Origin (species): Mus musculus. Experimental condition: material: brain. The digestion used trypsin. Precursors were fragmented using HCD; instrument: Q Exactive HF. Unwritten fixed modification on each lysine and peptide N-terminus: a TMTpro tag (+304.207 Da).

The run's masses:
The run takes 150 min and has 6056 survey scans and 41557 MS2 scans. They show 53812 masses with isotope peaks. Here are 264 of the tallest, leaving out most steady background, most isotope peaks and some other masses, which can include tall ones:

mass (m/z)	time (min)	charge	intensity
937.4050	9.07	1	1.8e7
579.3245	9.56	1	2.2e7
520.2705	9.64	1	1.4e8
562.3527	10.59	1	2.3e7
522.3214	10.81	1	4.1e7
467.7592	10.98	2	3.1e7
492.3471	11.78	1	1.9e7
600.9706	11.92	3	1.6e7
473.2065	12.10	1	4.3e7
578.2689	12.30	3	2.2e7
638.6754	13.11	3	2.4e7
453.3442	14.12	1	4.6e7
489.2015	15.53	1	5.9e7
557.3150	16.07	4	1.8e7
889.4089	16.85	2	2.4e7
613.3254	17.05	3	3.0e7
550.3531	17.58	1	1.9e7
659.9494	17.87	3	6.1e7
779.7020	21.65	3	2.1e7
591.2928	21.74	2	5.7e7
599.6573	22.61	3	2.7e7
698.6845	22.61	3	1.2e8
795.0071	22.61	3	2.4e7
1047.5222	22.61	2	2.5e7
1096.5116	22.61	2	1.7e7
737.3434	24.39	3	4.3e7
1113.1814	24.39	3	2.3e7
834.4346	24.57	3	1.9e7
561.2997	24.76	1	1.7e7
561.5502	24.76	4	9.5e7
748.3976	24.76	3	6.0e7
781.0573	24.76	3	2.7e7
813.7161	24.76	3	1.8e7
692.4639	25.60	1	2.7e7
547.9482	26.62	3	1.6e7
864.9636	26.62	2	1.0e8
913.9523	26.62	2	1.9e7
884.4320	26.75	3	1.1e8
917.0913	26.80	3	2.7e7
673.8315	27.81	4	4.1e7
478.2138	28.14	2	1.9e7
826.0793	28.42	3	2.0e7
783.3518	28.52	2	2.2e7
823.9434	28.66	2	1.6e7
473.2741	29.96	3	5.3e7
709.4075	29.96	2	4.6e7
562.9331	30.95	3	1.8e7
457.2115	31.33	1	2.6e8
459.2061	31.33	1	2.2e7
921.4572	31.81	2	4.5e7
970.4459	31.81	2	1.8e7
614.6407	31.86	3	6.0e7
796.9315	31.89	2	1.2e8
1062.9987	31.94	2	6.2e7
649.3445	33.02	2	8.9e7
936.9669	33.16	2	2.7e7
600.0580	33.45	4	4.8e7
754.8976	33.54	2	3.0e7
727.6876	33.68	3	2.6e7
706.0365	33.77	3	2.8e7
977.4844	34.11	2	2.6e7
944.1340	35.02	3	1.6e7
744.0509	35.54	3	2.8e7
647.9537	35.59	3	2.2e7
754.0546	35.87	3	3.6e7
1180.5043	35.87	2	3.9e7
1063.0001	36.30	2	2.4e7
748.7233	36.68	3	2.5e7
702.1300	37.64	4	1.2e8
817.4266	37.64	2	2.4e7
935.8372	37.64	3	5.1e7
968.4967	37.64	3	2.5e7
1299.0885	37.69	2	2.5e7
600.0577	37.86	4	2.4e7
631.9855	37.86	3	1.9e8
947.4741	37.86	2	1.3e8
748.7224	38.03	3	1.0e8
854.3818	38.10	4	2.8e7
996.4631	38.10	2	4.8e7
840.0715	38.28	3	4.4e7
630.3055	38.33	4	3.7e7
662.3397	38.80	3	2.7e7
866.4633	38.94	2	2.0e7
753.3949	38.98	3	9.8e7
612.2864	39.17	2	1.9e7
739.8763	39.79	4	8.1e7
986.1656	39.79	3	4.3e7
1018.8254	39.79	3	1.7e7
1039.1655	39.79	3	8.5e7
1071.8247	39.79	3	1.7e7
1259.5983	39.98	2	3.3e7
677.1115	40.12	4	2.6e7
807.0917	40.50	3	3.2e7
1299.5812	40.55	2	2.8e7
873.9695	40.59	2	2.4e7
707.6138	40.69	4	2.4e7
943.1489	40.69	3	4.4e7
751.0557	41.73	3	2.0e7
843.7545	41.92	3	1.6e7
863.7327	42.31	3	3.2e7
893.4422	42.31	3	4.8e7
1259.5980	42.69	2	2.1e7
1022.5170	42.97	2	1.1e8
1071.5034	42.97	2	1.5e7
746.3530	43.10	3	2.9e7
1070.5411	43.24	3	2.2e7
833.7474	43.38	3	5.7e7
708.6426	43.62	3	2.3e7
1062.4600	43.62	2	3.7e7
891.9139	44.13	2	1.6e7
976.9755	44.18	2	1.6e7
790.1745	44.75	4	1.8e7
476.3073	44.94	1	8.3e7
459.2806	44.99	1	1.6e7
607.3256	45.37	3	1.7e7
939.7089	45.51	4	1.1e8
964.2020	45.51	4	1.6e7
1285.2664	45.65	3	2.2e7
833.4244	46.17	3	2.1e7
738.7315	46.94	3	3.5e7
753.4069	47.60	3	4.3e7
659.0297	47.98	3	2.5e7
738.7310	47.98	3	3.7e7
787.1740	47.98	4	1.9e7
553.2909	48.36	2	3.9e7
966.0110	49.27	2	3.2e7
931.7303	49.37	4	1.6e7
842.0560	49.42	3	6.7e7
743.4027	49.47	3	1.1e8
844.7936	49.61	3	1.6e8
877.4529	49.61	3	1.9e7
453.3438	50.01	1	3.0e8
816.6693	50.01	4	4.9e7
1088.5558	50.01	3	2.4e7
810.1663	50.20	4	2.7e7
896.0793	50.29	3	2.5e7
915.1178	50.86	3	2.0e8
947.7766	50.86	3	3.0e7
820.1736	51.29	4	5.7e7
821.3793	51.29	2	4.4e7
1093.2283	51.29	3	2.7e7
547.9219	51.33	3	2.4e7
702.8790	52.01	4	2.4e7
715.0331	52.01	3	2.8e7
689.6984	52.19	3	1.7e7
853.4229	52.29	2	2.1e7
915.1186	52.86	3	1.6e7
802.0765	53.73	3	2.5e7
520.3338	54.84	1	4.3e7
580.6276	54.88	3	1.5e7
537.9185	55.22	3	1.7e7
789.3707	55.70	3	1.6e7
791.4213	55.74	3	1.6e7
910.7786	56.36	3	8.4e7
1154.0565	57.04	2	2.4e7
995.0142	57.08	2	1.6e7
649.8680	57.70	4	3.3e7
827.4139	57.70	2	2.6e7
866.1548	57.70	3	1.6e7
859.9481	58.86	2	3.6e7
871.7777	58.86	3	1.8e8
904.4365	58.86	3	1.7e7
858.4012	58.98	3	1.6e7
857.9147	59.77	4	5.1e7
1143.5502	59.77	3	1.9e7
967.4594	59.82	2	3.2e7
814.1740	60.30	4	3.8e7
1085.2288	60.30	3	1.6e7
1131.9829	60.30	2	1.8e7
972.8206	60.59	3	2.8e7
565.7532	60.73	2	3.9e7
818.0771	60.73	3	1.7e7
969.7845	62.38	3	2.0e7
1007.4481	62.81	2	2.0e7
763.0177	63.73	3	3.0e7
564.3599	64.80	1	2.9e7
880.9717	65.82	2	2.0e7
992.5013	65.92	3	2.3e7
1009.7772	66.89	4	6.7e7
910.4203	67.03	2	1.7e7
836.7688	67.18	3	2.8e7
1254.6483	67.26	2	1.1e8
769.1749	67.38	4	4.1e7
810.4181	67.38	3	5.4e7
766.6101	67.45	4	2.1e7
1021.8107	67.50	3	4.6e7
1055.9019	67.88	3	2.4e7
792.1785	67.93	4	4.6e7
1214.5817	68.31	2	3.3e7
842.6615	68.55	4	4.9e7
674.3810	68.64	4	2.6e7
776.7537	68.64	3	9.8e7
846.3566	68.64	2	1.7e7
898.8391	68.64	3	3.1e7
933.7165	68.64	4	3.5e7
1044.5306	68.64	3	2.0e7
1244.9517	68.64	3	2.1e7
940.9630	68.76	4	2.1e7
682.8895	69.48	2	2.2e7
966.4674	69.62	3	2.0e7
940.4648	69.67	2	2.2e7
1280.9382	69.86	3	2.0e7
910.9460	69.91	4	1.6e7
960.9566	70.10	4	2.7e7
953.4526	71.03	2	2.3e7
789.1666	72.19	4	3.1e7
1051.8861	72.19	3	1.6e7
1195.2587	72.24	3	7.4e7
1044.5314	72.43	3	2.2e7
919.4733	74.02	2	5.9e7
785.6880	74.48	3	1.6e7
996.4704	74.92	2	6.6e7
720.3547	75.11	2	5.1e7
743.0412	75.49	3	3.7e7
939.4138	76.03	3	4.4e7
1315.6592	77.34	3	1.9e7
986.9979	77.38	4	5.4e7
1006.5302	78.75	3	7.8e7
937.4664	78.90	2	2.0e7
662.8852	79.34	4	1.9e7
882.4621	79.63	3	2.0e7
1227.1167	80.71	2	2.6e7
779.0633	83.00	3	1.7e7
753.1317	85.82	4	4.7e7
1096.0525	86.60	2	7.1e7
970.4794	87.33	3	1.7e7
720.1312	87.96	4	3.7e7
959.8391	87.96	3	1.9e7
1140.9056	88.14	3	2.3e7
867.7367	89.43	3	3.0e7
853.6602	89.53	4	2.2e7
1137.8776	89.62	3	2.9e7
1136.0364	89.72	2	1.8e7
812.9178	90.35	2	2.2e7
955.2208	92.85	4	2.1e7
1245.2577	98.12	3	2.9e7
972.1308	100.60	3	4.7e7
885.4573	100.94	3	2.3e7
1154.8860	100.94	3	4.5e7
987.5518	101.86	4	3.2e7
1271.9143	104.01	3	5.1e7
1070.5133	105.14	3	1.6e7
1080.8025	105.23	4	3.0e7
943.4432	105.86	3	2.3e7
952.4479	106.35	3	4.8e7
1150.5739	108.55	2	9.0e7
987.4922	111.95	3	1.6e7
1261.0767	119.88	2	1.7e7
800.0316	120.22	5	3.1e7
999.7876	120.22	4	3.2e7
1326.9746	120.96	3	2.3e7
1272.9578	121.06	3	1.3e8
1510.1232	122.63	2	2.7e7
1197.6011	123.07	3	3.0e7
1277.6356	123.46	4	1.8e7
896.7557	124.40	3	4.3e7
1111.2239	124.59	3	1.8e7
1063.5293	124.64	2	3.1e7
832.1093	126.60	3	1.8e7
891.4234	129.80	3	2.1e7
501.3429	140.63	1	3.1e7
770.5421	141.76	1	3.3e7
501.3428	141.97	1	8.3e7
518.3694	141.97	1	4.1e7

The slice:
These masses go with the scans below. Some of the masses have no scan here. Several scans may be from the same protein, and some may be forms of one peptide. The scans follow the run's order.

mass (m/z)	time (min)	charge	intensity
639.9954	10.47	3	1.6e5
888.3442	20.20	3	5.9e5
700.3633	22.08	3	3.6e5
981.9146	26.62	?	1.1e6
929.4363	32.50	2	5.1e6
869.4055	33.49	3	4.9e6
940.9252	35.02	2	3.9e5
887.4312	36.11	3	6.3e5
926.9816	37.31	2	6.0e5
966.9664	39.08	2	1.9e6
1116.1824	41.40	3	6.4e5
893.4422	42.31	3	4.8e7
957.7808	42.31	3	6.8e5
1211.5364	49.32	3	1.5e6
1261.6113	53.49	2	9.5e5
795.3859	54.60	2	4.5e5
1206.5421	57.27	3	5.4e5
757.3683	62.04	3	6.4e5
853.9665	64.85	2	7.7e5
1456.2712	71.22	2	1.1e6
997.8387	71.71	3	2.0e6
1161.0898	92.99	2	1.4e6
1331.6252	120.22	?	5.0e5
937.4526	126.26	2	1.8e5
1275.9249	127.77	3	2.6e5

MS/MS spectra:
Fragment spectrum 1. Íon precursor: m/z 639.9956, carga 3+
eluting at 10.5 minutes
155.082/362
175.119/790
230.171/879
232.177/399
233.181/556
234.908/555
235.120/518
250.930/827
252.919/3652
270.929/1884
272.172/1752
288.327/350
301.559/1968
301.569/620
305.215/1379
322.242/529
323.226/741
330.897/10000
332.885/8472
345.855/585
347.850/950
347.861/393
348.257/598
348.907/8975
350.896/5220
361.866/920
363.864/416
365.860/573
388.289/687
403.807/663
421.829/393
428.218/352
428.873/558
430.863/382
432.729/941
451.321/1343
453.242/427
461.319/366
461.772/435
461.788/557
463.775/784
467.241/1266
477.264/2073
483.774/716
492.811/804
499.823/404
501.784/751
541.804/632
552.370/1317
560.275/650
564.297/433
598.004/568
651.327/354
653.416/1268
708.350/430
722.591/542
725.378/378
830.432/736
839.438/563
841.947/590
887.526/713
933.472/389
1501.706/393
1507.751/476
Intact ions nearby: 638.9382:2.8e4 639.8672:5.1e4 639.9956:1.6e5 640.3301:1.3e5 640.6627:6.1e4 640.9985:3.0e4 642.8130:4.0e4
Explained peaks:
451.321	y1 +K
552.370	y2 +T
653.416	y3 +T
887.526	y5 +PH
477.264	b2 +GD
564.297	b3 +S
651.327	b4 +S
708.350	b5 +G
432.729	b6^2 +R
933.472	b7-H3PO4
467.241	b7-H3PO4^2
305.215	whole tag
Leading candidate: GDSSGRS(ph)PHTTK (high, 90%)
Protein: Regulator of G-protein signaling 17 (Rgs17, Q9QZB0)

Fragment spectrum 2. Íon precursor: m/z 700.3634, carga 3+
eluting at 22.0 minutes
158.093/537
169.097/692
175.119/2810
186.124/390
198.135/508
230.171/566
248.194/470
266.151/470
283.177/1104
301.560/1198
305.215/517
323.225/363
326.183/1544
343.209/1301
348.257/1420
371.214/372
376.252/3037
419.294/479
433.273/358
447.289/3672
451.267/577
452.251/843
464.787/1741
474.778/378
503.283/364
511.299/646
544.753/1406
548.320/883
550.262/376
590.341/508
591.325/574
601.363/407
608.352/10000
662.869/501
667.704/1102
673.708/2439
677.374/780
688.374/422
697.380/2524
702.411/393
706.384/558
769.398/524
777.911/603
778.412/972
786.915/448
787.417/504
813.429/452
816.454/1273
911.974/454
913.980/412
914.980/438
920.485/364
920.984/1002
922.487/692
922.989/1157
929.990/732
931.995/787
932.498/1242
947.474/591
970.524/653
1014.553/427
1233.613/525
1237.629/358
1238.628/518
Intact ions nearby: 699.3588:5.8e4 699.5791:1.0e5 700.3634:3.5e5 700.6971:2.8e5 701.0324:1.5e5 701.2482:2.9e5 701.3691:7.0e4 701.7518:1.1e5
Explained peaks:
175.119	y1 +R
343.209	y3 +PA
511.299	y5 +PA
608.352	y6 +P
376.252	b1 +A
447.289	b2 +A
601.363	b4 +PG
702.411	b5 +T
816.454	b7 +GG
1014.553	b9 +PT
662.869	b12^2 +PGR
158.093	y1-NH3
326.183	y3-NH3
591.325	y6-NH3
677.374	y7-H3PO4
777.911	y17-H3PO4^2
813.429	y18-H3PO4^2
697.380	b13-H3PO4^2
348.257	a1
419.294	a2
667.704	precursor-H3PO4^3
169.097	int(AP)
266.151	int(PPA)
305.215	whole tag
778.412	y17-H3PO4^2+i
Leading candidate: AAPGTGGPTPGRS(ph)PPAPAR (very high, 99%)
Protein: OTU domain-containing protein 7A (Otud7a, Q8R554)

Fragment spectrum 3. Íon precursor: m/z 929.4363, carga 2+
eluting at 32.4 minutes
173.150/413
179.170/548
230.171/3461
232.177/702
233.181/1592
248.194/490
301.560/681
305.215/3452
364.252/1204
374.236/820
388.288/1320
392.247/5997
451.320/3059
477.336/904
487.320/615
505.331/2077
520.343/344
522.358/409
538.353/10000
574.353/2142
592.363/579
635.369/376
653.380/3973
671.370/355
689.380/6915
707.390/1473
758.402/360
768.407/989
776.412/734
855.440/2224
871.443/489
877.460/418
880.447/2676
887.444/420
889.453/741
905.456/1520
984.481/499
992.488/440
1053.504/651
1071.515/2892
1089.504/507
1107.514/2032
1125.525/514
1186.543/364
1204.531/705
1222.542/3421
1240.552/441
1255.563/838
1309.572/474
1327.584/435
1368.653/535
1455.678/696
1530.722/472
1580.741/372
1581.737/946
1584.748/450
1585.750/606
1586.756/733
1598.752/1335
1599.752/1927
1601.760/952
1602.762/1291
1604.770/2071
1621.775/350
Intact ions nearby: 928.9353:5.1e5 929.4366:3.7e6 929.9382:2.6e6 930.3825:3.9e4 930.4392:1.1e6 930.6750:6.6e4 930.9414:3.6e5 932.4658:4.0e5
Explained peaks:
451.320	y1 +K
538.353	y2 +S
653.380	y3 +D
768.407	y4 +D
855.440	y5 +S
984.481	y6 +E
392.247	b1 +S
505.331	b2 +L
592.363	b3 +S
707.390	b4 +D
520.343	y2-H2O
635.369	y3-H2O
1053.504	y7-H3PO4
1255.563	y9-H3PO4
1368.653	y10-H3PO4
487.320	b2-H2O
574.353	b3-H2O
689.380	b4-H2O
776.412	b5-H3PO4
905.456	b6-H3PO4
992.488	b7-H3PO4
1107.514	b8-H3PO4
1222.542	b9-H3PO4
1309.572	b10-H3PO4
364.252	a1
477.336	a2
880.447	precursor-H3PO4^2
305.215	whole tag
Leading candidate: SLSDS(ph)ESDDSK (moderate, 80%); or SLS(ph)DSESDDSK (very low, 20%)
Positional isomers that this scan does not fully resolve.
Protein: Chromobox protein homolog 3 (Cbx3, P23198)

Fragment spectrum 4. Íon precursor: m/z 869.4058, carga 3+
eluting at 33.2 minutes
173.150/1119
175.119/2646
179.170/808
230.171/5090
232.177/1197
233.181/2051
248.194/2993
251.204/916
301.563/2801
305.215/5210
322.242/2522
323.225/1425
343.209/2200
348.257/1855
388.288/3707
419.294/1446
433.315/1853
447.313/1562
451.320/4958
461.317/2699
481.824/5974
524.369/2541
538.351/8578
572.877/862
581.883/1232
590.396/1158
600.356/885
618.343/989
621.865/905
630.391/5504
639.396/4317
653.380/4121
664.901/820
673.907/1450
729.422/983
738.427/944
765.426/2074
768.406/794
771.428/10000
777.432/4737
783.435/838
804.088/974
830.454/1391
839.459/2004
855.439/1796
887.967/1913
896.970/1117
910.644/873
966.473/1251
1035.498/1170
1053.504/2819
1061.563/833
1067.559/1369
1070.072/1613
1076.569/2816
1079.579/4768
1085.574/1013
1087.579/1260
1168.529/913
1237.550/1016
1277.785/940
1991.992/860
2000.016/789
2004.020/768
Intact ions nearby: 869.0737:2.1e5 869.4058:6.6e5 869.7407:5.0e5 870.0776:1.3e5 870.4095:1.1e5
Explained peaks:
451.320	y1 +K
538.351	y2 +S
653.380	y3 +D
768.406	y4 +D
855.439	y5 +S
461.317	b1 +R
447.313	b2^2 +K
966.473	y6-H2O
1053.504	y7-H3PO4
1168.529	y8-H3PO4
481.824	b3-H3PO4^2
621.865	b5-H3PO4^2
305.215	whole tag
Leading candidate: RKS(ph)LS(ph)DS(ph)ESDDSK (moderate, 75%); or RKS(ph)LSDS(ph)ES(ph)DDSK (very low, 15%)
Positional isomers that this scan does not fully resolve.
Protein: Chromobox protein homolog 3 (Cbx3, P23198)

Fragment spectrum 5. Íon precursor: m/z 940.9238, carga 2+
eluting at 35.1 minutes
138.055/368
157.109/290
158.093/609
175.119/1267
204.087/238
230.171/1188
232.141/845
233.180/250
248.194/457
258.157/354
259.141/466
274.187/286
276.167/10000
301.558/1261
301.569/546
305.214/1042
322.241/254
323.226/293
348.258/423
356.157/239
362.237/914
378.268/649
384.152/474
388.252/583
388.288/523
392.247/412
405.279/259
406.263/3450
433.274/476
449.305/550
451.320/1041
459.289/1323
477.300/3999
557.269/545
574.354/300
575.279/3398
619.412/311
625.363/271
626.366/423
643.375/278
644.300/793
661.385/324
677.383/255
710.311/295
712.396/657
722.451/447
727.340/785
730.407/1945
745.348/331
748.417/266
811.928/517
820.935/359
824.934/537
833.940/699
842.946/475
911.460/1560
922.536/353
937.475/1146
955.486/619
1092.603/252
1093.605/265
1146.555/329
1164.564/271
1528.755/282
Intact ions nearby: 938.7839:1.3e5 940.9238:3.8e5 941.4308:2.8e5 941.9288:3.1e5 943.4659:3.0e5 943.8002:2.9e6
Explained peaks:
175.119	y1 +R
276.167	y2 +T
575.279	y5 +PSD
406.263	b1 +T
477.300	b2 +A
574.354	b3 +P
661.385	b4 +S
157.109	y1-H2O
158.093	y1-NH3
258.157	y2-H2O
259.141	y2-NH3
557.269	y5-H2O
644.300	y6-H3PO4
745.348	y7-H3PO4
955.486	y9-H3PO4
459.289	b2-H2O
643.375	b4-H2O
730.407	b5-H3PO4
378.268	a1
449.305	a2
305.214	whole tag
Leading candidate: TAPSS(ph)PLTS(ph)PSDTR (high, 95%)
Protein: Testis-expressed protein 2 (Tex2, Q6ZPJ0)

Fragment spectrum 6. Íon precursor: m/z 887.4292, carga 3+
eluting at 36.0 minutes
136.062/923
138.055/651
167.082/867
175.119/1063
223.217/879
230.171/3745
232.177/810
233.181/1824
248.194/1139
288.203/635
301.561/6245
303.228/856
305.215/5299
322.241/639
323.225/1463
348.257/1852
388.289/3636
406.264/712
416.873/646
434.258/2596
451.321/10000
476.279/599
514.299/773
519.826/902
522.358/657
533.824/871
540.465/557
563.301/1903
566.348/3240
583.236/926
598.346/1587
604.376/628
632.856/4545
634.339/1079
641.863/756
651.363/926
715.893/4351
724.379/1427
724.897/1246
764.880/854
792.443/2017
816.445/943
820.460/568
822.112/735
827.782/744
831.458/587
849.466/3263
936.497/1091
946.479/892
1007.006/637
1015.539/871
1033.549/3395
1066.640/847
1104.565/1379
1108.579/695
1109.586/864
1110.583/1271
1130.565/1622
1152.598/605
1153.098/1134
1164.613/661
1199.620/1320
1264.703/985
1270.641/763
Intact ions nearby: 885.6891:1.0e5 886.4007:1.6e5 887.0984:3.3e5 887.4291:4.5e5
Explained peaks:
451.321	y1 +K
566.348	y2 +D
792.443	y4 +PE
849.466	y5 +G
936.497	y6 +S
1033.549	y7 +P
434.258	b1 +E
563.301	b2 +E
634.339	b3 +A
1066.640	b4 +K
533.824	b4^2
598.346	b5^2 +E
831.458	y5-H2O
1015.539	y7-H2O
1199.620	y9-H3PO4
1264.703	b6-H3PO4
632.856	b6-H3PO4^2
764.880	b8-H3PO4^2
406.264	a1
583.236	int(PSGPED)
305.215	whole tag
Leading candidate: EEAKES(ph)PS(ph)PSGPEDK at M+1 (very high, 99%)
Protein: MAP7 domain-containing protein 1 (Map7d1, A2AJI0)

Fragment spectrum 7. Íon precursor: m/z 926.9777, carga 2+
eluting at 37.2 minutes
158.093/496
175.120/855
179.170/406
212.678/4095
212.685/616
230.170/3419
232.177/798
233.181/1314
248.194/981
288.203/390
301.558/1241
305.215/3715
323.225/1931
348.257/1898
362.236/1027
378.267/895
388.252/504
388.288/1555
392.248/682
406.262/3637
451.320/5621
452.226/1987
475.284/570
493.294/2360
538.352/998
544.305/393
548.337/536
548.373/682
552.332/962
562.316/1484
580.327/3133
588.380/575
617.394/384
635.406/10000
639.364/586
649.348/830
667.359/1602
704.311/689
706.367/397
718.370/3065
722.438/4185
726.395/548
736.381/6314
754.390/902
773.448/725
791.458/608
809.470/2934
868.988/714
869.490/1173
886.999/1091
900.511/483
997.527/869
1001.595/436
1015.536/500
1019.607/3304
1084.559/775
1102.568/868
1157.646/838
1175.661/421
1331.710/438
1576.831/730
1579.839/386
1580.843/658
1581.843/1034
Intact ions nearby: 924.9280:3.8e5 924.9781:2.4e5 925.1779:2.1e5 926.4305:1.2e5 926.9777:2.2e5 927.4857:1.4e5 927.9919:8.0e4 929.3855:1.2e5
Explained peaks:
451.320	y1 +K
538.352	y2 +S
635.406	y3 +P
722.438	y4 +S
809.470	y5 +S
1019.607	y7 +PL
406.262	b1 +T
493.294	b2 +S
580.327	b3 +S
667.359	b4 +S
617.394	y3-H2O
791.458	y5-H2O
1001.595	y7-H2O
1175.661	y9-H3PO4
475.284	b2-H2O
562.316	b3-H2O
649.348	b4-H2O
736.381	b5-H3PO4
378.267	a1
552.332	a3
639.364	a4
305.215	whole tag
Leading candidate: TSSSS(ph)PLSSPSK (high, 90%)
Protein: Testis-expressed protein 2 (Tex2, Q6ZPJ0)

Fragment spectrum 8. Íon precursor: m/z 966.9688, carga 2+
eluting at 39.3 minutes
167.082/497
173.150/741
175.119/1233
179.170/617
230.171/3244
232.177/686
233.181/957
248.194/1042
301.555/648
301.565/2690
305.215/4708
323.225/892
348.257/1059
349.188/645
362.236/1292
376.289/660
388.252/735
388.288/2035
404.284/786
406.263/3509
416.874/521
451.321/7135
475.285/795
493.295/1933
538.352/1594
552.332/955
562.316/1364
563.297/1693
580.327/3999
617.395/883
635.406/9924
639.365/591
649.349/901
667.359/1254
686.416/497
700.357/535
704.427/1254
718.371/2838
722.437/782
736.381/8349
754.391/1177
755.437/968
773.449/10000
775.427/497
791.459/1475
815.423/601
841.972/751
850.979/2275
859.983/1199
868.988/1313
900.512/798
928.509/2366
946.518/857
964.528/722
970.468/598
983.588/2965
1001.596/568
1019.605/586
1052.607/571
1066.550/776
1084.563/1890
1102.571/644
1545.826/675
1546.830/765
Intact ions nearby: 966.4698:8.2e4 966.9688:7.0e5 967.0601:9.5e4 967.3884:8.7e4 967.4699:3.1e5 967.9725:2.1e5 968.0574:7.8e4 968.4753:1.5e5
Against scan 7, the neutral mass is about 79.98 Da heavier. The peaks in common include scan 7's b1, b2, b3, b4, y1, y2 and y3.
Explained peaks:
451.321	y1 +K
538.352	y2 +S
635.406	y3 +P
406.263	b1 +T
493.295	b2 +S
580.327	b3 +S
667.359	b4 +S
617.395	y3-H2O
704.427	y4-H3PO4
791.459	y5-H3PO4
1001.596	y7-H3PO4
475.285	b2-H2O
562.316	b3-H2O
649.349	b4-H2O
736.381	b5-H3PO4
946.518	b7-H3PO4
552.332	a3
639.365	a4
305.215	whole tag
Leading candidate: TSSSS(ph)PLSS(ph)PSK (moderate, 65%); or TSSSS(ph)PLS(ph)SPSK (very low, 30%)
Positional isomers that this scan does not fully resolve.
Protein: Testis-expressed protein 2 (Tex2, Q6ZPJ0)

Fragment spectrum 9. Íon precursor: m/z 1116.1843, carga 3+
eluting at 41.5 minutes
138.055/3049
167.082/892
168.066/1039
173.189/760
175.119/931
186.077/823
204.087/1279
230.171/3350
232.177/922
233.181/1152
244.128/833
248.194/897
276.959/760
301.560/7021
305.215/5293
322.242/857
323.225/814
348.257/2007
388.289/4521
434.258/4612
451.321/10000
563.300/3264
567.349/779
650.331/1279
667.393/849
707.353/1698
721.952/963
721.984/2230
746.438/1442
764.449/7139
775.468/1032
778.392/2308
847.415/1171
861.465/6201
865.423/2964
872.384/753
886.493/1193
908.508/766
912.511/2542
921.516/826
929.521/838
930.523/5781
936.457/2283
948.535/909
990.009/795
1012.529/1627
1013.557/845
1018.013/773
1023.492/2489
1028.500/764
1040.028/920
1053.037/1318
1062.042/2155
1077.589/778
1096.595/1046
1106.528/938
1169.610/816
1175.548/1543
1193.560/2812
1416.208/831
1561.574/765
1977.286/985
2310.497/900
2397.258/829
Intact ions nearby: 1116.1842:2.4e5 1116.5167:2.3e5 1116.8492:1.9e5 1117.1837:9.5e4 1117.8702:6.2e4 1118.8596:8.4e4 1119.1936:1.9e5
Explained peaks:
451.321	y1 +K
667.393	y3 +TD
764.449	y4 +P
1028.500	y6 +PS(ph)
434.258	b1 +E
563.300	b2 +E
650.331	b3 +S
707.353	b4 +G
778.392	b5 +A
865.423	b6 +S
936.457	b7 +A
1023.492	b8 +S
746.438	y4-H2O
930.523	y6-H3PO4
847.415	b6-H2O
1106.528	b9-H2O
1193.560	b10-H3PO4
305.215	whole tag
Leading candidate: EESGASASTS(ph)PSEKTT(ph)PS(ph)PTDK (very low, 35%); or EESGASASTSPS(ph)EKTT(ph)PS(ph)PTDK (very low, 15%); or EESGASASTS(ph)PS(ph)EKTTPS(ph)PTDK (very low, 10%); or EESGASASTSPSEKT(ph)T(ph)PS(ph)PTDK (very low, 5%)
Positional isomers that this scan does not fully resolve.
Protein: OTU domain-containing protein 7A (Otud7a, Q8R554), if the peptide is right

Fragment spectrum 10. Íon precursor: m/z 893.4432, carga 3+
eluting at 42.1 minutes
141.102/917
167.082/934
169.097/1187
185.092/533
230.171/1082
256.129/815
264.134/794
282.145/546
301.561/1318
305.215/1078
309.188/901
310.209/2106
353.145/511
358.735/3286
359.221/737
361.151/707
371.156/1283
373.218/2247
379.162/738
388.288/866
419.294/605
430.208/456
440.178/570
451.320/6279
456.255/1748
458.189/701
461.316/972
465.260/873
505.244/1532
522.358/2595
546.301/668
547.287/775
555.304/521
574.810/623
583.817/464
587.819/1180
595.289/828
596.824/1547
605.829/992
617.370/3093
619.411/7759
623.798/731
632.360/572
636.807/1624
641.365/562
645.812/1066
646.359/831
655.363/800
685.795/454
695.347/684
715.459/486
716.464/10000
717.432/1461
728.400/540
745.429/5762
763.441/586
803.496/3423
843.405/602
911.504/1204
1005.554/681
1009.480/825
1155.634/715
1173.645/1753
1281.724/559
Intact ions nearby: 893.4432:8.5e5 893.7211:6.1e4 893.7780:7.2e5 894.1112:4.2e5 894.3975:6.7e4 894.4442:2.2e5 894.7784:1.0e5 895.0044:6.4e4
Explained peaks:
451.320	y1 +K
522.358	y2 +A
619.411	y3 +P
310.209	y3^2
716.464	y4 +P
358.735	y4^2
803.496	y5 +S
1005.554	y7 +SD
1173.645	y9 +PA
461.316	b1 +R
843.405	b4 +SS(ph)Q
1155.634	y9-H2O
617.370	b3-H3PO4
309.188	b3-H3PO4^2
745.429	b4-H3PO4
373.218	b4-H3PO4^2
1009.480	b6-H3PO4
505.244	b6-H3PO4^2
141.102	int(PA-CO)
167.082	int(SP-H2O)
169.097	int(PA)
185.092	int(SP)
256.129	int(PAS)
264.134	int(SPP-H2O)
282.145	int(SPP)
371.156	int(PASD)
458.189	int(PASDS)
305.215	whole tag
Leading candidate: RSS(ph)QPS(ph)PTTVPASDSPPAK (low, 55%); or RS(ph)SQPS(ph)PTTVPASDSPPAK (low, 40%)
Positional isomers that this scan does not fully resolve.
Protein: MAP7 domain-containing protein 1 (Map7d1, A2AJI0)

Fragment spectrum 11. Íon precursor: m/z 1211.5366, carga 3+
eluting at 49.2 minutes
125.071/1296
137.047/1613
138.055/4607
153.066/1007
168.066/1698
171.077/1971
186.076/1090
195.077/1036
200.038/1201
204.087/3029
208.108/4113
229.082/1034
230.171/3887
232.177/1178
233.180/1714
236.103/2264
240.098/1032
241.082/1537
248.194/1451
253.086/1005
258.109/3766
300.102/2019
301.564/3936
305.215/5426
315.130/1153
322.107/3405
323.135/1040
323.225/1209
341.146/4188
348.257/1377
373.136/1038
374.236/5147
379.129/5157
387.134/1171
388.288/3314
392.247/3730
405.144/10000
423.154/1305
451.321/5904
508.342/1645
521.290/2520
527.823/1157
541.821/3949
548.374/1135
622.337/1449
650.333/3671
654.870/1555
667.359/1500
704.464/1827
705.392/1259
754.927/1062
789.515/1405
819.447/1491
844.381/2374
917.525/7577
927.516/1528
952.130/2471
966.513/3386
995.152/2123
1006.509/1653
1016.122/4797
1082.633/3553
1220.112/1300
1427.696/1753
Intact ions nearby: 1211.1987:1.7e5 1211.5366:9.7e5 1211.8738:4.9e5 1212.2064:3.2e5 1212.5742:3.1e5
Explained peaks:
253.086	y2 +M(ox)S
392.247	b1 +S
521.290	b2 +E
650.333	b3 +E
1082.633	b4 +K
541.821	b4^2
654.870	b6^2 +PE
705.392	b7^2 +T
754.927	b8^2 +V
819.447	b9^2 +E
1427.696	b20^2
322.107	y3-H3PO4
423.154	y4-H3PO4
622.337	a3
305.215	whole tag
Leading candidate: SEEKPETVEEEDRAAEATEDQETS(ph)M(ox)S at M+1 (moderate, 70%); or SEEKPETVEEEDRAAEATEDQET(ph)SM(ox)S at M+1 (very low, 15%)
Positional isomers that this scan does not fully resolve.
Protein: Caytaxin (Atcay, Q8BHE3)

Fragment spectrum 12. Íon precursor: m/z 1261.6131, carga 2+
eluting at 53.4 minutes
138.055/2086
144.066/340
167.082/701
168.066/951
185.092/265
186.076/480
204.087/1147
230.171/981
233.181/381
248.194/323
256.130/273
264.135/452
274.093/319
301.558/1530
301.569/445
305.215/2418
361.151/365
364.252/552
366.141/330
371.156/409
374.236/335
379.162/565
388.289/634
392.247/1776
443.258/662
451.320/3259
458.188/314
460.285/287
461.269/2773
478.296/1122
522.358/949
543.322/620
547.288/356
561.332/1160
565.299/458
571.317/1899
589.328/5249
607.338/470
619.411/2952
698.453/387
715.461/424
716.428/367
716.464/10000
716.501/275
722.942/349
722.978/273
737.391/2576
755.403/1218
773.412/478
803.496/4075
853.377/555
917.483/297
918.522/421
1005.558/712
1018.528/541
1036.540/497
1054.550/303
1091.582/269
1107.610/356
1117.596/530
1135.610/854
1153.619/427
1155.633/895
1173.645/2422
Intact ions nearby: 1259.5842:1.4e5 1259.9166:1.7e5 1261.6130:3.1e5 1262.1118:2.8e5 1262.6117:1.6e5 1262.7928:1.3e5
Explained peaks:
451.320	y1 +K
522.358	y2 +A
619.411	y3 +P
716.464	y4 +P
803.496	y5 +S
918.522	y6 +D
1005.558	y7 +S
1173.645	y9 +PA
392.247	b1 +S
607.338	b3 +SQ
698.453	y4-H2O
1155.633	y9-H2O
461.269	b2-H2O
589.328	b3-H2O
773.412	b5-H3PO4
853.377	b5-H2O
364.252	a1
167.082	int(SP-H2O)
185.092	int(SP)
256.130	int(PAS)
371.156	int(PASD)
458.188	int(PASDS)
305.215	whole tag
Leading candidate: SSQPS(ph)PTT(ph)VPASDSPPAK (low, 40%); or SS(ph)QPSPTT(ph)VPASDSPPAK (very low, 20%); or SSQPS(ph)PT(ph)TVPASDSPPAK (very low, 20%); or SS(ph)QPSPT(ph)TVPASDSPPAK (very low, 10%)
Positional isomers that this scan does not fully resolve.
Protein: MAP7 domain-containing protein 1 (Map7d1, A2AJI0)

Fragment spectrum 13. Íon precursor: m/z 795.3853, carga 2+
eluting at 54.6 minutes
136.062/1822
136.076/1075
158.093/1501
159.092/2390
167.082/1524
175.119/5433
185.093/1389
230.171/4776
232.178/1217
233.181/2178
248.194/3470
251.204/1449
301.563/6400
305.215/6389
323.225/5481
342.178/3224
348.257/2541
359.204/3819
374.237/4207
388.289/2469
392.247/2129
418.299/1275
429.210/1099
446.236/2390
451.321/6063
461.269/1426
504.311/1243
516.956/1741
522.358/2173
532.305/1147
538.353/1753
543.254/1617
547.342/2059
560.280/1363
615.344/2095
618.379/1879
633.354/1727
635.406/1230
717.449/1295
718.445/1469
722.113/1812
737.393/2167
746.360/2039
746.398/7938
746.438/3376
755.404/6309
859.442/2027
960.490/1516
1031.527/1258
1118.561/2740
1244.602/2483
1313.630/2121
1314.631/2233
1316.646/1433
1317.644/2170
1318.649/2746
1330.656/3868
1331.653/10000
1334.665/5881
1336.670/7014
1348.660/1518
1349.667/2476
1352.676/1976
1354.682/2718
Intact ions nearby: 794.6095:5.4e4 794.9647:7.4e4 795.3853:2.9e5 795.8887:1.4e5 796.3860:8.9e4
Explained peaks:
175.119	y1 +R
359.204	y3 +PS
446.236	y4 +S
560.280	y5 +N
746.360	y6 +W
859.442	y7 +L
960.490	y8 +T
1031.527	y9 +A
1118.561	y10 +S
158.093	y1-NH3
342.178	y3-NH3
429.210	y4-NH3
543.254	y5-NH3
461.269	b2-H3PO4
532.305	b3-H3PO4
633.354	b4-H3PO4
746.438	b5-H3PO4
746.398	precursor-H3PO4^2
159.092	Imm-W
305.215	whole tag
Leading candidate: S(ph)SATLWNSPSR (high, 85%); or SS(ph)ATLWNSPSR (very low, 15%)
Positional isomers that this scan does not fully resolve.
Protein: MAP7 domain-containing protein 1 (Map7d1, A2AJI0)

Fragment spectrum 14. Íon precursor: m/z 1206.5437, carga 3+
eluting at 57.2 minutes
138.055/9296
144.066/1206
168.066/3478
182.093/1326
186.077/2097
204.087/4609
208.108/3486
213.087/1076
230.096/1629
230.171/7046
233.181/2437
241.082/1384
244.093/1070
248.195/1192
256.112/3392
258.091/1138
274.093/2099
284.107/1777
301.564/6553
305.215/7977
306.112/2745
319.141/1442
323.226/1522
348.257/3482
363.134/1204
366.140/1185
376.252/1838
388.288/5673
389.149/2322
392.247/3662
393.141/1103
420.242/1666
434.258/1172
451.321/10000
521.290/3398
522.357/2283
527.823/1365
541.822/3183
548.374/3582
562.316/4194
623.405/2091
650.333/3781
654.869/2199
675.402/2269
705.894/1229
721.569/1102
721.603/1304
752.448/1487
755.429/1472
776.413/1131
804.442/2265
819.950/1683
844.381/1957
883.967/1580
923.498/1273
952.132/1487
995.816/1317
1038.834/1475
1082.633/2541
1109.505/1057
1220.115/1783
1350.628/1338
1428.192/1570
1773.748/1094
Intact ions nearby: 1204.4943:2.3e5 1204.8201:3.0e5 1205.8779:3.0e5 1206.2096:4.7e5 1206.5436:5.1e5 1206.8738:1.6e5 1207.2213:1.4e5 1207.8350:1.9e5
Explained peaks:
392.247	b1 +S
521.290	b2 +E
650.333	b3 +E
1082.633	b4 +K
541.822	b4^2
654.869	b6^2 +PE
883.967	b10^2
306.112	y3-H3PO4
305.215	whole tag
Leading candidate: SEEKPETVEEEDRAAEATEDQETS(ph)MS at M+2 (low, 60%); or SEEKPETVEEEDRAAEATEDQET(ph)SMS at M+2 (very low, 15%); or SEEKPETVEEEDRAAEAT(ph)EDQETSMS at M+2 (very low, 10%)
Positional isomers that this scan does not fully resolve.
Protein: Caytaxin (Atcay, Q8BHE3), if the peptide is right

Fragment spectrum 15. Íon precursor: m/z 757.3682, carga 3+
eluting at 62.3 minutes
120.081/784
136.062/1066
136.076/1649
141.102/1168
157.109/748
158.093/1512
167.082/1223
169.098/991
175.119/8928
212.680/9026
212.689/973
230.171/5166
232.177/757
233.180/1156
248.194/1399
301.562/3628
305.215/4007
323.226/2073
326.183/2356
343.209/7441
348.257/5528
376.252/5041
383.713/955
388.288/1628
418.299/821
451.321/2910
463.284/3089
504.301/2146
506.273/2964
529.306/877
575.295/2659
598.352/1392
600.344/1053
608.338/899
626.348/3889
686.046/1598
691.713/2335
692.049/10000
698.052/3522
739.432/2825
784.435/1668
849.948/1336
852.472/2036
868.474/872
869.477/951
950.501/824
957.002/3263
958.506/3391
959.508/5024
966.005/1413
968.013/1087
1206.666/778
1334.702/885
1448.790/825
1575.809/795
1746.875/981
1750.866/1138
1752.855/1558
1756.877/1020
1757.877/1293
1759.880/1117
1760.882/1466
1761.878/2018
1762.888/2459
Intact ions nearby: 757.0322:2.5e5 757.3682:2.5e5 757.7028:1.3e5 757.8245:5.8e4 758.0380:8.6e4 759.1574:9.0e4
Explained peaks:
175.119	y1 +R
343.209	y3 +PA
506.273	y4 +Y
376.252	b1 +A
463.284	b2 +S
626.348	b3 +Y
739.432	b4 +L
868.474	b5 +E
157.109	y1-H2O
158.093	y1-NH3
326.183	y3-NH3
575.295	y5-H3PO4
504.301	y6-H3PO4^2
608.338	b3-H2O
348.257	a1
598.352	a3
136.076	Imm-Y
305.215	whole tag
869.477	b5+i
Leading candidate: ASYLES(ph)EKS(ph)YPAR at M+1 (very high, 99%)
Protein: Immunoglobulin superfamily containing leucine-rich repeat protein 2 (Islr2, Q5RKR3)

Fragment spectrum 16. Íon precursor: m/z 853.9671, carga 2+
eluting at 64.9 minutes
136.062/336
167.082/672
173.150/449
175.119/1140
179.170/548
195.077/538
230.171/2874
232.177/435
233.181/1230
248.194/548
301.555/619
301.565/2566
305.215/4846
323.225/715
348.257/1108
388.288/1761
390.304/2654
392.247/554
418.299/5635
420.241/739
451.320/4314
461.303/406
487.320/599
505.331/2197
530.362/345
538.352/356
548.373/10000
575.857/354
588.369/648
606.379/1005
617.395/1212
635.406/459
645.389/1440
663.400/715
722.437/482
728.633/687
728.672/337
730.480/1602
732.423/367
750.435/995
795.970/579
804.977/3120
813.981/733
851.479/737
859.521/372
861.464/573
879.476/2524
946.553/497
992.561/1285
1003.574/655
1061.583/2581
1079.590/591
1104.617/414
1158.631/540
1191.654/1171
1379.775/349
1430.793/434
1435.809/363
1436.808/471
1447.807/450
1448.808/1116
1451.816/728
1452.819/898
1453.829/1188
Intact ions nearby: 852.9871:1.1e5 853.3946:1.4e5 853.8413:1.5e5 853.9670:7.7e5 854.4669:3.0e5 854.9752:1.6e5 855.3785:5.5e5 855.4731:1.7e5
Explained peaks:
451.320	y1 +K
548.373	y2 +P
418.299	b1 +L
505.331	b2 +S
606.379	b3 +T
663.400	b4 +G
750.435	b5 +S
879.476	b6 +E
992.561	b7 +L
530.362	y2-H2O
617.395	y3-H3PO4
730.480	y4-H3PO4
859.521	y5-H3PO4
946.553	y6-H3PO4
1003.574	y7-H3PO4
1104.617	y8-H3PO4
1191.654	y9-H3PO4
487.320	b2-H2O
588.369	b3-H2O
645.389	b4-H2O
732.423	b5-H2O
861.464	b6-H2O
1061.583	b8-H3PO4
1158.631	b9-H3PO4
390.304	a1
635.406	a4
722.437	a5
851.479	a6
804.977	precursor-H3PO4^2
305.215	whole tag
Leading candidate: LSTGSELS(ph)PK (very high, 99%)
Protein: MAP7 domain-containing protein 1 (Map7d1, A2AJI0)

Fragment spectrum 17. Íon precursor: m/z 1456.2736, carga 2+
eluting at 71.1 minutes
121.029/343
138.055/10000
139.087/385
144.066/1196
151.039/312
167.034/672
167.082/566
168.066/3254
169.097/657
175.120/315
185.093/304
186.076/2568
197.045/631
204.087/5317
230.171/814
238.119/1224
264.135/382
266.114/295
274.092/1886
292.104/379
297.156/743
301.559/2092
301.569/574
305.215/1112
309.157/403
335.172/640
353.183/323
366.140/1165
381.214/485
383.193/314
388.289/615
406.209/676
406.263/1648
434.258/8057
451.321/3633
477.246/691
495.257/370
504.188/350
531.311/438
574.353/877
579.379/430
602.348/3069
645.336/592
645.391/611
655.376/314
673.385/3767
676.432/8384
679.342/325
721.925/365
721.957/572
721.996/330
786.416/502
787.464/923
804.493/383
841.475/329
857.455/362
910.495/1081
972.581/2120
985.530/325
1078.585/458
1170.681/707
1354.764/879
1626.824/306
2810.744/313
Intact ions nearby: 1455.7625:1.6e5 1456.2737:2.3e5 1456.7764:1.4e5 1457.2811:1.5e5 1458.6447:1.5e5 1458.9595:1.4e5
Explained peaks:
451.321	y1 +K
579.379	y2 +Q
676.432	y3 +P
804.493	y4 +Q
972.581	y6 +PA
1170.681	y8 +PT
1354.764	y10 +PS
434.258	b1 +E
531.311	b2 +P
602.348	b3 +A
673.385	b4 +A
841.475	b6 +PA
787.464	y4-NH3
655.376	b4-H2O
910.495	b7-H3PO4
1078.585	b9-H3PO4
406.263	a1
574.353	a3
645.391	a4
167.082	int(PS-H2O)
169.097	int(PA)
185.093	int(PS)
297.156	int(PAQ)
353.183	int(PAPS)
381.214	int(PSPV)
383.193	int(PSPT)
495.257	int(PTPAQ)
504.188	int(PAS(ph)PA)
305.215	whole tag
Leading candidate: EPAAPAS(ph)PAPSPVPSPTPAQPQK at M+1 (high, 85%); or EPAAPASPAPS(ph)PVPSPTPAQPQK at M+1 (very low, 10%)
Positional isomers that this scan does not fully resolve.
Protein: MAP7 domain-containing protein 1 (Map7d1, A2AJI0)

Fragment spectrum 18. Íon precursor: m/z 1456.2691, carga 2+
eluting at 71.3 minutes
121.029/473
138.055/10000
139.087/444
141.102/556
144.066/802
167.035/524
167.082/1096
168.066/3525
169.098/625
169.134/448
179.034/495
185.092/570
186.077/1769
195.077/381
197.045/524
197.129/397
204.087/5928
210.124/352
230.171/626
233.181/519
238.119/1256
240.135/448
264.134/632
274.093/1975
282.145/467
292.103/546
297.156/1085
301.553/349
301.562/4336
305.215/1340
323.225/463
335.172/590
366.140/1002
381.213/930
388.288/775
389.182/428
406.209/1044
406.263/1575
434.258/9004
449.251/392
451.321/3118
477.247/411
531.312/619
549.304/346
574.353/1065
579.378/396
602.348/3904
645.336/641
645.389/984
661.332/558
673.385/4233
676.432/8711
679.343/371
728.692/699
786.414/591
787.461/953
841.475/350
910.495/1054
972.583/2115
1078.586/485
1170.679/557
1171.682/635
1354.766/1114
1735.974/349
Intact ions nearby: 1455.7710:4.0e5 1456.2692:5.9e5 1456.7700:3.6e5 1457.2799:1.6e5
Explained peaks:
451.321	y1 +K
579.378	y2 +Q
676.432	y3 +P
972.583	y6 +PAQ
1170.679	y8 +PT
1354.766	y10 +PS
434.258	b1 +E
531.312	b2 +P
602.348	b3 +A
673.385	b4 +A
841.475	b6 +PA
787.461	y4-NH3
910.495	b7-H3PO4
1078.586	b9-H3PO4
406.263	a1
574.353	a3
645.389	a4
141.102	int(PA-CO)
167.082	int(PS-H2O)
169.098	int(PA)
169.134	int(PV-CO)
185.092	int(PS)
197.129	int(PV)
240.135	int(PAA)
264.134	int(PSP-H2O)
282.145	int(PSP)
297.156	int(PAQ)
381.213	int(PSPV)
549.304	int(PAPSPV)
305.215	whole tag
1171.682	y8+i
Leading candidate: EPAAPAS(ph)PAPSPVPSPTPAQPQK at M+1 (high, 90%); or EPAAPASPAPS(ph)PVPSPTPAQPQK at M+1 (very low, 10%)
Positional isomers that this scan does not fully resolve.
Protein: MAP7 domain-containing protein 1 (Map7d1, A2AJI0)

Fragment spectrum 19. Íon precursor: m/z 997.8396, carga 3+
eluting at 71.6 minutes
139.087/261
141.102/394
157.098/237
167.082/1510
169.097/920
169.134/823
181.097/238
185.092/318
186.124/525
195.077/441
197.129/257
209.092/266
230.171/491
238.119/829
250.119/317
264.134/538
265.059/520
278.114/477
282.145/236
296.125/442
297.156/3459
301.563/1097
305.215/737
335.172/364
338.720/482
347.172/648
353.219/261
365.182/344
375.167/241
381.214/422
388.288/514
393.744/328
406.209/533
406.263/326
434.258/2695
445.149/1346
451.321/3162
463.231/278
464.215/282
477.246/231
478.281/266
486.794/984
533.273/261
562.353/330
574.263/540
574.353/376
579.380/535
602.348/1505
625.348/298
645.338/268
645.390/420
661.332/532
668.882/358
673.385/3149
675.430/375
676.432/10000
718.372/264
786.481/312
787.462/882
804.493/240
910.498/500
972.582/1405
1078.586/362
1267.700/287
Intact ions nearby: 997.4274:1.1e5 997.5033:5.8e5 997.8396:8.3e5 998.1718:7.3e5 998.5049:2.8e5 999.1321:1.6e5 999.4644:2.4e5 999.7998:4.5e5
Explained peaks:
451.321	y1 +K
579.380	y2 +Q
676.432	y3 +P
338.720	y3^2
804.493	y4 +Q
972.582	y6 +PA
486.794	y6^2
434.258	b1 +E
602.348	b3 +PA
673.385	b4 +A
562.353	y2-NH3
786.481	y4-H2O
787.462	y4-NH3
478.281	y6-NH3^2
668.882	y10-H3PO4^2
910.498	b7-H3PO4
1078.586	b9-H3PO4
406.263	a1
574.353	a3
645.390	a4
141.102	int(PA-CO)
157.098	int(PS-CO)
167.082	int(PS-H2O)
169.097	int(PA)
169.134	int(PV-CO)
185.092	int(PS)
197.129	int(PV)
264.134	int(PSP-H2O)
265.059	int(S(ph)P)
282.145	int(PSP)
297.156	int(PAQ)
381.214	int(PSPV)
305.215	whole tag
Leading candidate: EPAAPAS(ph)PAPSPVPS(ph)PTPAQPQK at M+1 (low, 45%); or EPAAPAS(ph)PAPSPVPSPT(ph)PAQPQK at M+1 (very low, 30%); or EPAAPASPAPS(ph)PVPS(ph)PTPAQPQK at M+1 (very low, 10%); or EPAAPASPAPS(ph)PVPSPT(ph)PAQPQK at M+1 (very low, 5%)
Positional isomers that this scan does not fully resolve.
Protein: MAP7 domain-containing protein 1 (Map7d1, A2AJI0)

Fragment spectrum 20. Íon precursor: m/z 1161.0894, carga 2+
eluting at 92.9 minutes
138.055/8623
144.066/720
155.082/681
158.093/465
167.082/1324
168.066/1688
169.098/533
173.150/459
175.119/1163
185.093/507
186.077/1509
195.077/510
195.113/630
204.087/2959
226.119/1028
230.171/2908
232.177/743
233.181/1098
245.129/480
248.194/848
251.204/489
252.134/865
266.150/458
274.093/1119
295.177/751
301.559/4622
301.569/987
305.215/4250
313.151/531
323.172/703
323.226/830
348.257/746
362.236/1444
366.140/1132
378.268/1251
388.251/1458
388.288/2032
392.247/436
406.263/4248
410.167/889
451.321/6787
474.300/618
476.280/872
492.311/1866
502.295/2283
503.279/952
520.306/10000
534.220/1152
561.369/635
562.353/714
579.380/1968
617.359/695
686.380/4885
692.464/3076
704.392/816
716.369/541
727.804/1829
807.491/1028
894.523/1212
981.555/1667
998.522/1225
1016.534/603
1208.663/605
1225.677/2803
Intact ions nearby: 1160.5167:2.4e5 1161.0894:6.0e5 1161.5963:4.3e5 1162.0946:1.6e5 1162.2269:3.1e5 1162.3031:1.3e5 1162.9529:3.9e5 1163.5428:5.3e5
Explained peaks:
451.321	y1 +K
579.380	y2 +Q
692.464	y3 +L
807.491	y4 +D
894.523	y5 +S
981.555	y6 +S
1225.677	y8 +PF
406.263	b1 +T
520.306	b2 +N
617.359	b3 +P
704.392	b4 +S
561.369	y2-H2O
562.353	y2-NH3
502.295	b2-H2O
503.279	b2-NH3
686.380	b4-H2O
998.522	b7-H3PO4
378.268	a1
492.311	a2
167.082	int(PS-H2O)
185.093	int(PS)
245.129	int(PF)
534.220	int(PFSSD)
305.215	whole tag
Leading candidate: TNPSPT(ph)NPFSSDLQK (low, 50%); or TNPS(ph)PTNPFSSDLQK (low, 45%)
Positional isomers that this scan does not fully resolve.
Protein: Protein numb homolog (Numb, Q9QZS3)

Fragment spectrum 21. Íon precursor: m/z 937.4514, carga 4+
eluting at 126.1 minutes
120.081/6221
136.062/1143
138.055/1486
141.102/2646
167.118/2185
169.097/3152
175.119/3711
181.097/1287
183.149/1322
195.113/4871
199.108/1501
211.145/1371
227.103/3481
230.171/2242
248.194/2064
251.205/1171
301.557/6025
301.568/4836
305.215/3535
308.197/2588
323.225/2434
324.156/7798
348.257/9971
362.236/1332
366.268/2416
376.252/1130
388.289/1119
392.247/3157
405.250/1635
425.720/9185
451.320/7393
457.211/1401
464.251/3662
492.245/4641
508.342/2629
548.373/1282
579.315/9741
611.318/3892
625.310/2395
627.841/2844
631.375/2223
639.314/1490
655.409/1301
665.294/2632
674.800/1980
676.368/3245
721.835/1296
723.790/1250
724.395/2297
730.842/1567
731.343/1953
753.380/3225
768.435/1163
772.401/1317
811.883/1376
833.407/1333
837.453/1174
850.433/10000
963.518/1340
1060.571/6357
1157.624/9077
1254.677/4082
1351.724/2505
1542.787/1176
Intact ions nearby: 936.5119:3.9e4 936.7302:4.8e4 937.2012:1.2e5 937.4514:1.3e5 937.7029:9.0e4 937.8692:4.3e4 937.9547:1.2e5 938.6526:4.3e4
Explained peaks:
175.119	y1 +R
753.380	y6
850.433	y7 +P
425.720	y7^2
963.518	y8 +L
1060.571	y9 +P
1157.624	y10 +P
579.315	y10^2
1254.677	y11 +P
627.841	y11^2
1351.724	y12 +P
676.368	y12^2
362.236	b1 +G
833.407	y7-NH3
631.375	b4-H3PO4
768.435	b5-H3PO4
730.842	b11-H3PO4^2
308.197	int(PPL)
324.156	int(PPE)
405.250	int(PPPL)
492.245	int(PPEPA)
639.314	int(PPEPAF)
120.081	Imm-F
305.215	whole tag
731.343	b11-H3PO4^2+i
Leading candidate: GSS(ph)IHS(ph)GPEELPTPPEPAFPPPPLPPWASHR at M+1 (low, 50%); or GS(ph)SIHS(ph)GPEELPTPPEPAFPPPPLPPWASHR at M+1 (very low, 35%)
Positional isomers that this scan does not fully resolve.
Protein: Rab11 family-interacting protein 5 (Rab11fip5, Q6ZQ33)

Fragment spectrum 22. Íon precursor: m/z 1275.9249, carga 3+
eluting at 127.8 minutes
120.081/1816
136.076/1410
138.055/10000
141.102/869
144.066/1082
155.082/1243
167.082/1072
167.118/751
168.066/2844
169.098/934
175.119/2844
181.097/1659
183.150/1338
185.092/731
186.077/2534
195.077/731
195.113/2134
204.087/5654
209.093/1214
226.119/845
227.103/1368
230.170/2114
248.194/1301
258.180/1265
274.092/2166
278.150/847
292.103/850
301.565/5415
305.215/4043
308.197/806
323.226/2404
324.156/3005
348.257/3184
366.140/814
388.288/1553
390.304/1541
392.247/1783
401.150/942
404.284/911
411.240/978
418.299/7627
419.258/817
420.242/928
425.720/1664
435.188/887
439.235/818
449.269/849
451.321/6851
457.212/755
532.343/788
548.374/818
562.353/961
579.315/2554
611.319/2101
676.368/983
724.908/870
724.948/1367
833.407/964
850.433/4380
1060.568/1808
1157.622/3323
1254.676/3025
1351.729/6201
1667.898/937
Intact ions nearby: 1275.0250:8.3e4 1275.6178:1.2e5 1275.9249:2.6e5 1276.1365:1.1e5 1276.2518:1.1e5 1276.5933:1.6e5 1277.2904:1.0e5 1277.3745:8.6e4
Explained peaks:
175.119	y1 +R
850.433	y7
425.720	y7^2
1060.568	y9 +PL
1157.622	y10 +P
579.315	y10^2
1254.676	y11 +P
1351.729	y12 +P
676.368	y12^2
449.269	b2 +GS
833.407	y7-NH3
308.197	int(PPL)
324.156	int(PPE)
439.235	int(FPPP)
120.081	Imm-F
305.215	whole tag
Leading candidate: GSS(ph)IHS(ph)GPEELPT(ph)PPEPAFPPPPLPPWASHR (low, 40%)
Protein: Rab11 family-interacting protein 5 (Rab11fip5, Q6ZQ33), if the peptide is right

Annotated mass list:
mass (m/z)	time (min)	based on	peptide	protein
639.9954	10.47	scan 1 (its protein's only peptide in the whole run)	GDSSGRS(ph)PHTTK	Rgs17 (rests on one peptide)
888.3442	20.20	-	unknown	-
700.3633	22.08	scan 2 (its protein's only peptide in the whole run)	AAPGTGGPTPGRS(ph)PPAPAR	Otud7a (rests on one peptide)
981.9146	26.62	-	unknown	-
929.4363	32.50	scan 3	SLSDS(ph)ESDDSK (site uncertain)	Cbx3
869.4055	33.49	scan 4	RKS(ph)LS(ph)DS(ph)ESDDSK (site uncertain)	Cbx3
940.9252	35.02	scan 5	TAPSS(ph)PLTS(ph)PSDTR	Tex2
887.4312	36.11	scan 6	EEAKES(ph)PS(ph)PSGPEDK at M+1	Map7d1
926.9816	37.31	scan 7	TSSSS(ph)PLSSPSK	Tex2
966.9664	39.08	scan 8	TSSSS(ph)PLSS(ph)PSK (site uncertain)	Tex2
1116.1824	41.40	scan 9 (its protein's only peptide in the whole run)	EESGASASTS(ph)PSEKTT(ph)PS(ph)PTDK (only a guess)	Otud7a, if the peptide is right (rests on one peptide)
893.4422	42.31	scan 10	RSS(ph)QPS(ph)PTTVPASDSPPAK (site uncertain)	Map7d1
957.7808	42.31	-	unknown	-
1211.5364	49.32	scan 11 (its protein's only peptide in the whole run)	SEEKPETVEEEDRAAEATEDQETS(ph)M(ox)S at M+1 (site uncertain)	Atcay (rests on one peptide)
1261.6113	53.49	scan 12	SSQPS(ph)PTT(ph)VPASDSPPAK (site uncertain)	Map7d1
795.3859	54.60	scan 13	S(ph)SATLWNSPSR (site uncertain)	Map7d1
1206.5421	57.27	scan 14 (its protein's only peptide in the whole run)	SEEKPETVEEEDRAAEATEDQETS(ph)MS at M+2 (uncertain)	Atcay, if the peptide is right (rests on one peptide)
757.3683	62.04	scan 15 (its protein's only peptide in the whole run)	ASYLES(ph)EKS(ph)YPAR at M+1	Islr2 (rests on one peptide)
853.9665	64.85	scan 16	LSTGSELS(ph)PK	Map7d1
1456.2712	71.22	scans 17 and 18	EPAAPAS(ph)PAPSPVPSPTPAQPQK at M+1 (site uncertain)	Map7d1
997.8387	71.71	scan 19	EPAAPAS(ph)PAPSPVPS(ph)PTPAQPQK at M+1 (site uncertain)	Map7d1
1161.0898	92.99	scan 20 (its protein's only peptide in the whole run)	TNPSPT(ph)NPFSSDLQK (site uncertain)	Numb (rests on one peptide)
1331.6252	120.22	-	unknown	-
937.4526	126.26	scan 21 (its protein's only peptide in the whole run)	GSS(ph)IHS(ph)GPEELPTPPEPAFPPPPLPPWASHR at M+1 (site uncertain)	Rab11fip5 (rests on one peptide)
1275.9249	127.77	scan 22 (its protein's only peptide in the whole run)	GSS(ph)IHS(ph)GPEELPT(ph)PPEPAFPPPPLPPWASHR (only a guess)	Rab11fip5, if the peptide is right (rests on one peptide)

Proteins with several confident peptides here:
- Scans 3 and 4: 2 peptides of Chromobox protein homolog 3 (Cbx3, P23198). These scans cover residues 91-103 of its 183 residues.
- Scans 5, 7 and 8: 2 peptides of Testis-expressed protein 2 (Tex2, Q6ZPJ0). These scans cover residues 157-168 and 261-274 of its 1128 residues.
- Scans 6, 10, 12, 13, 16, 17, 18 and 19: 6 peptides of MAP7 domain-containing protein 1 (Map7d1, A2AJI0). These scans cover residues 113-131, 275-285, 453-462, 512-526 and 538-560 of its 846 residues.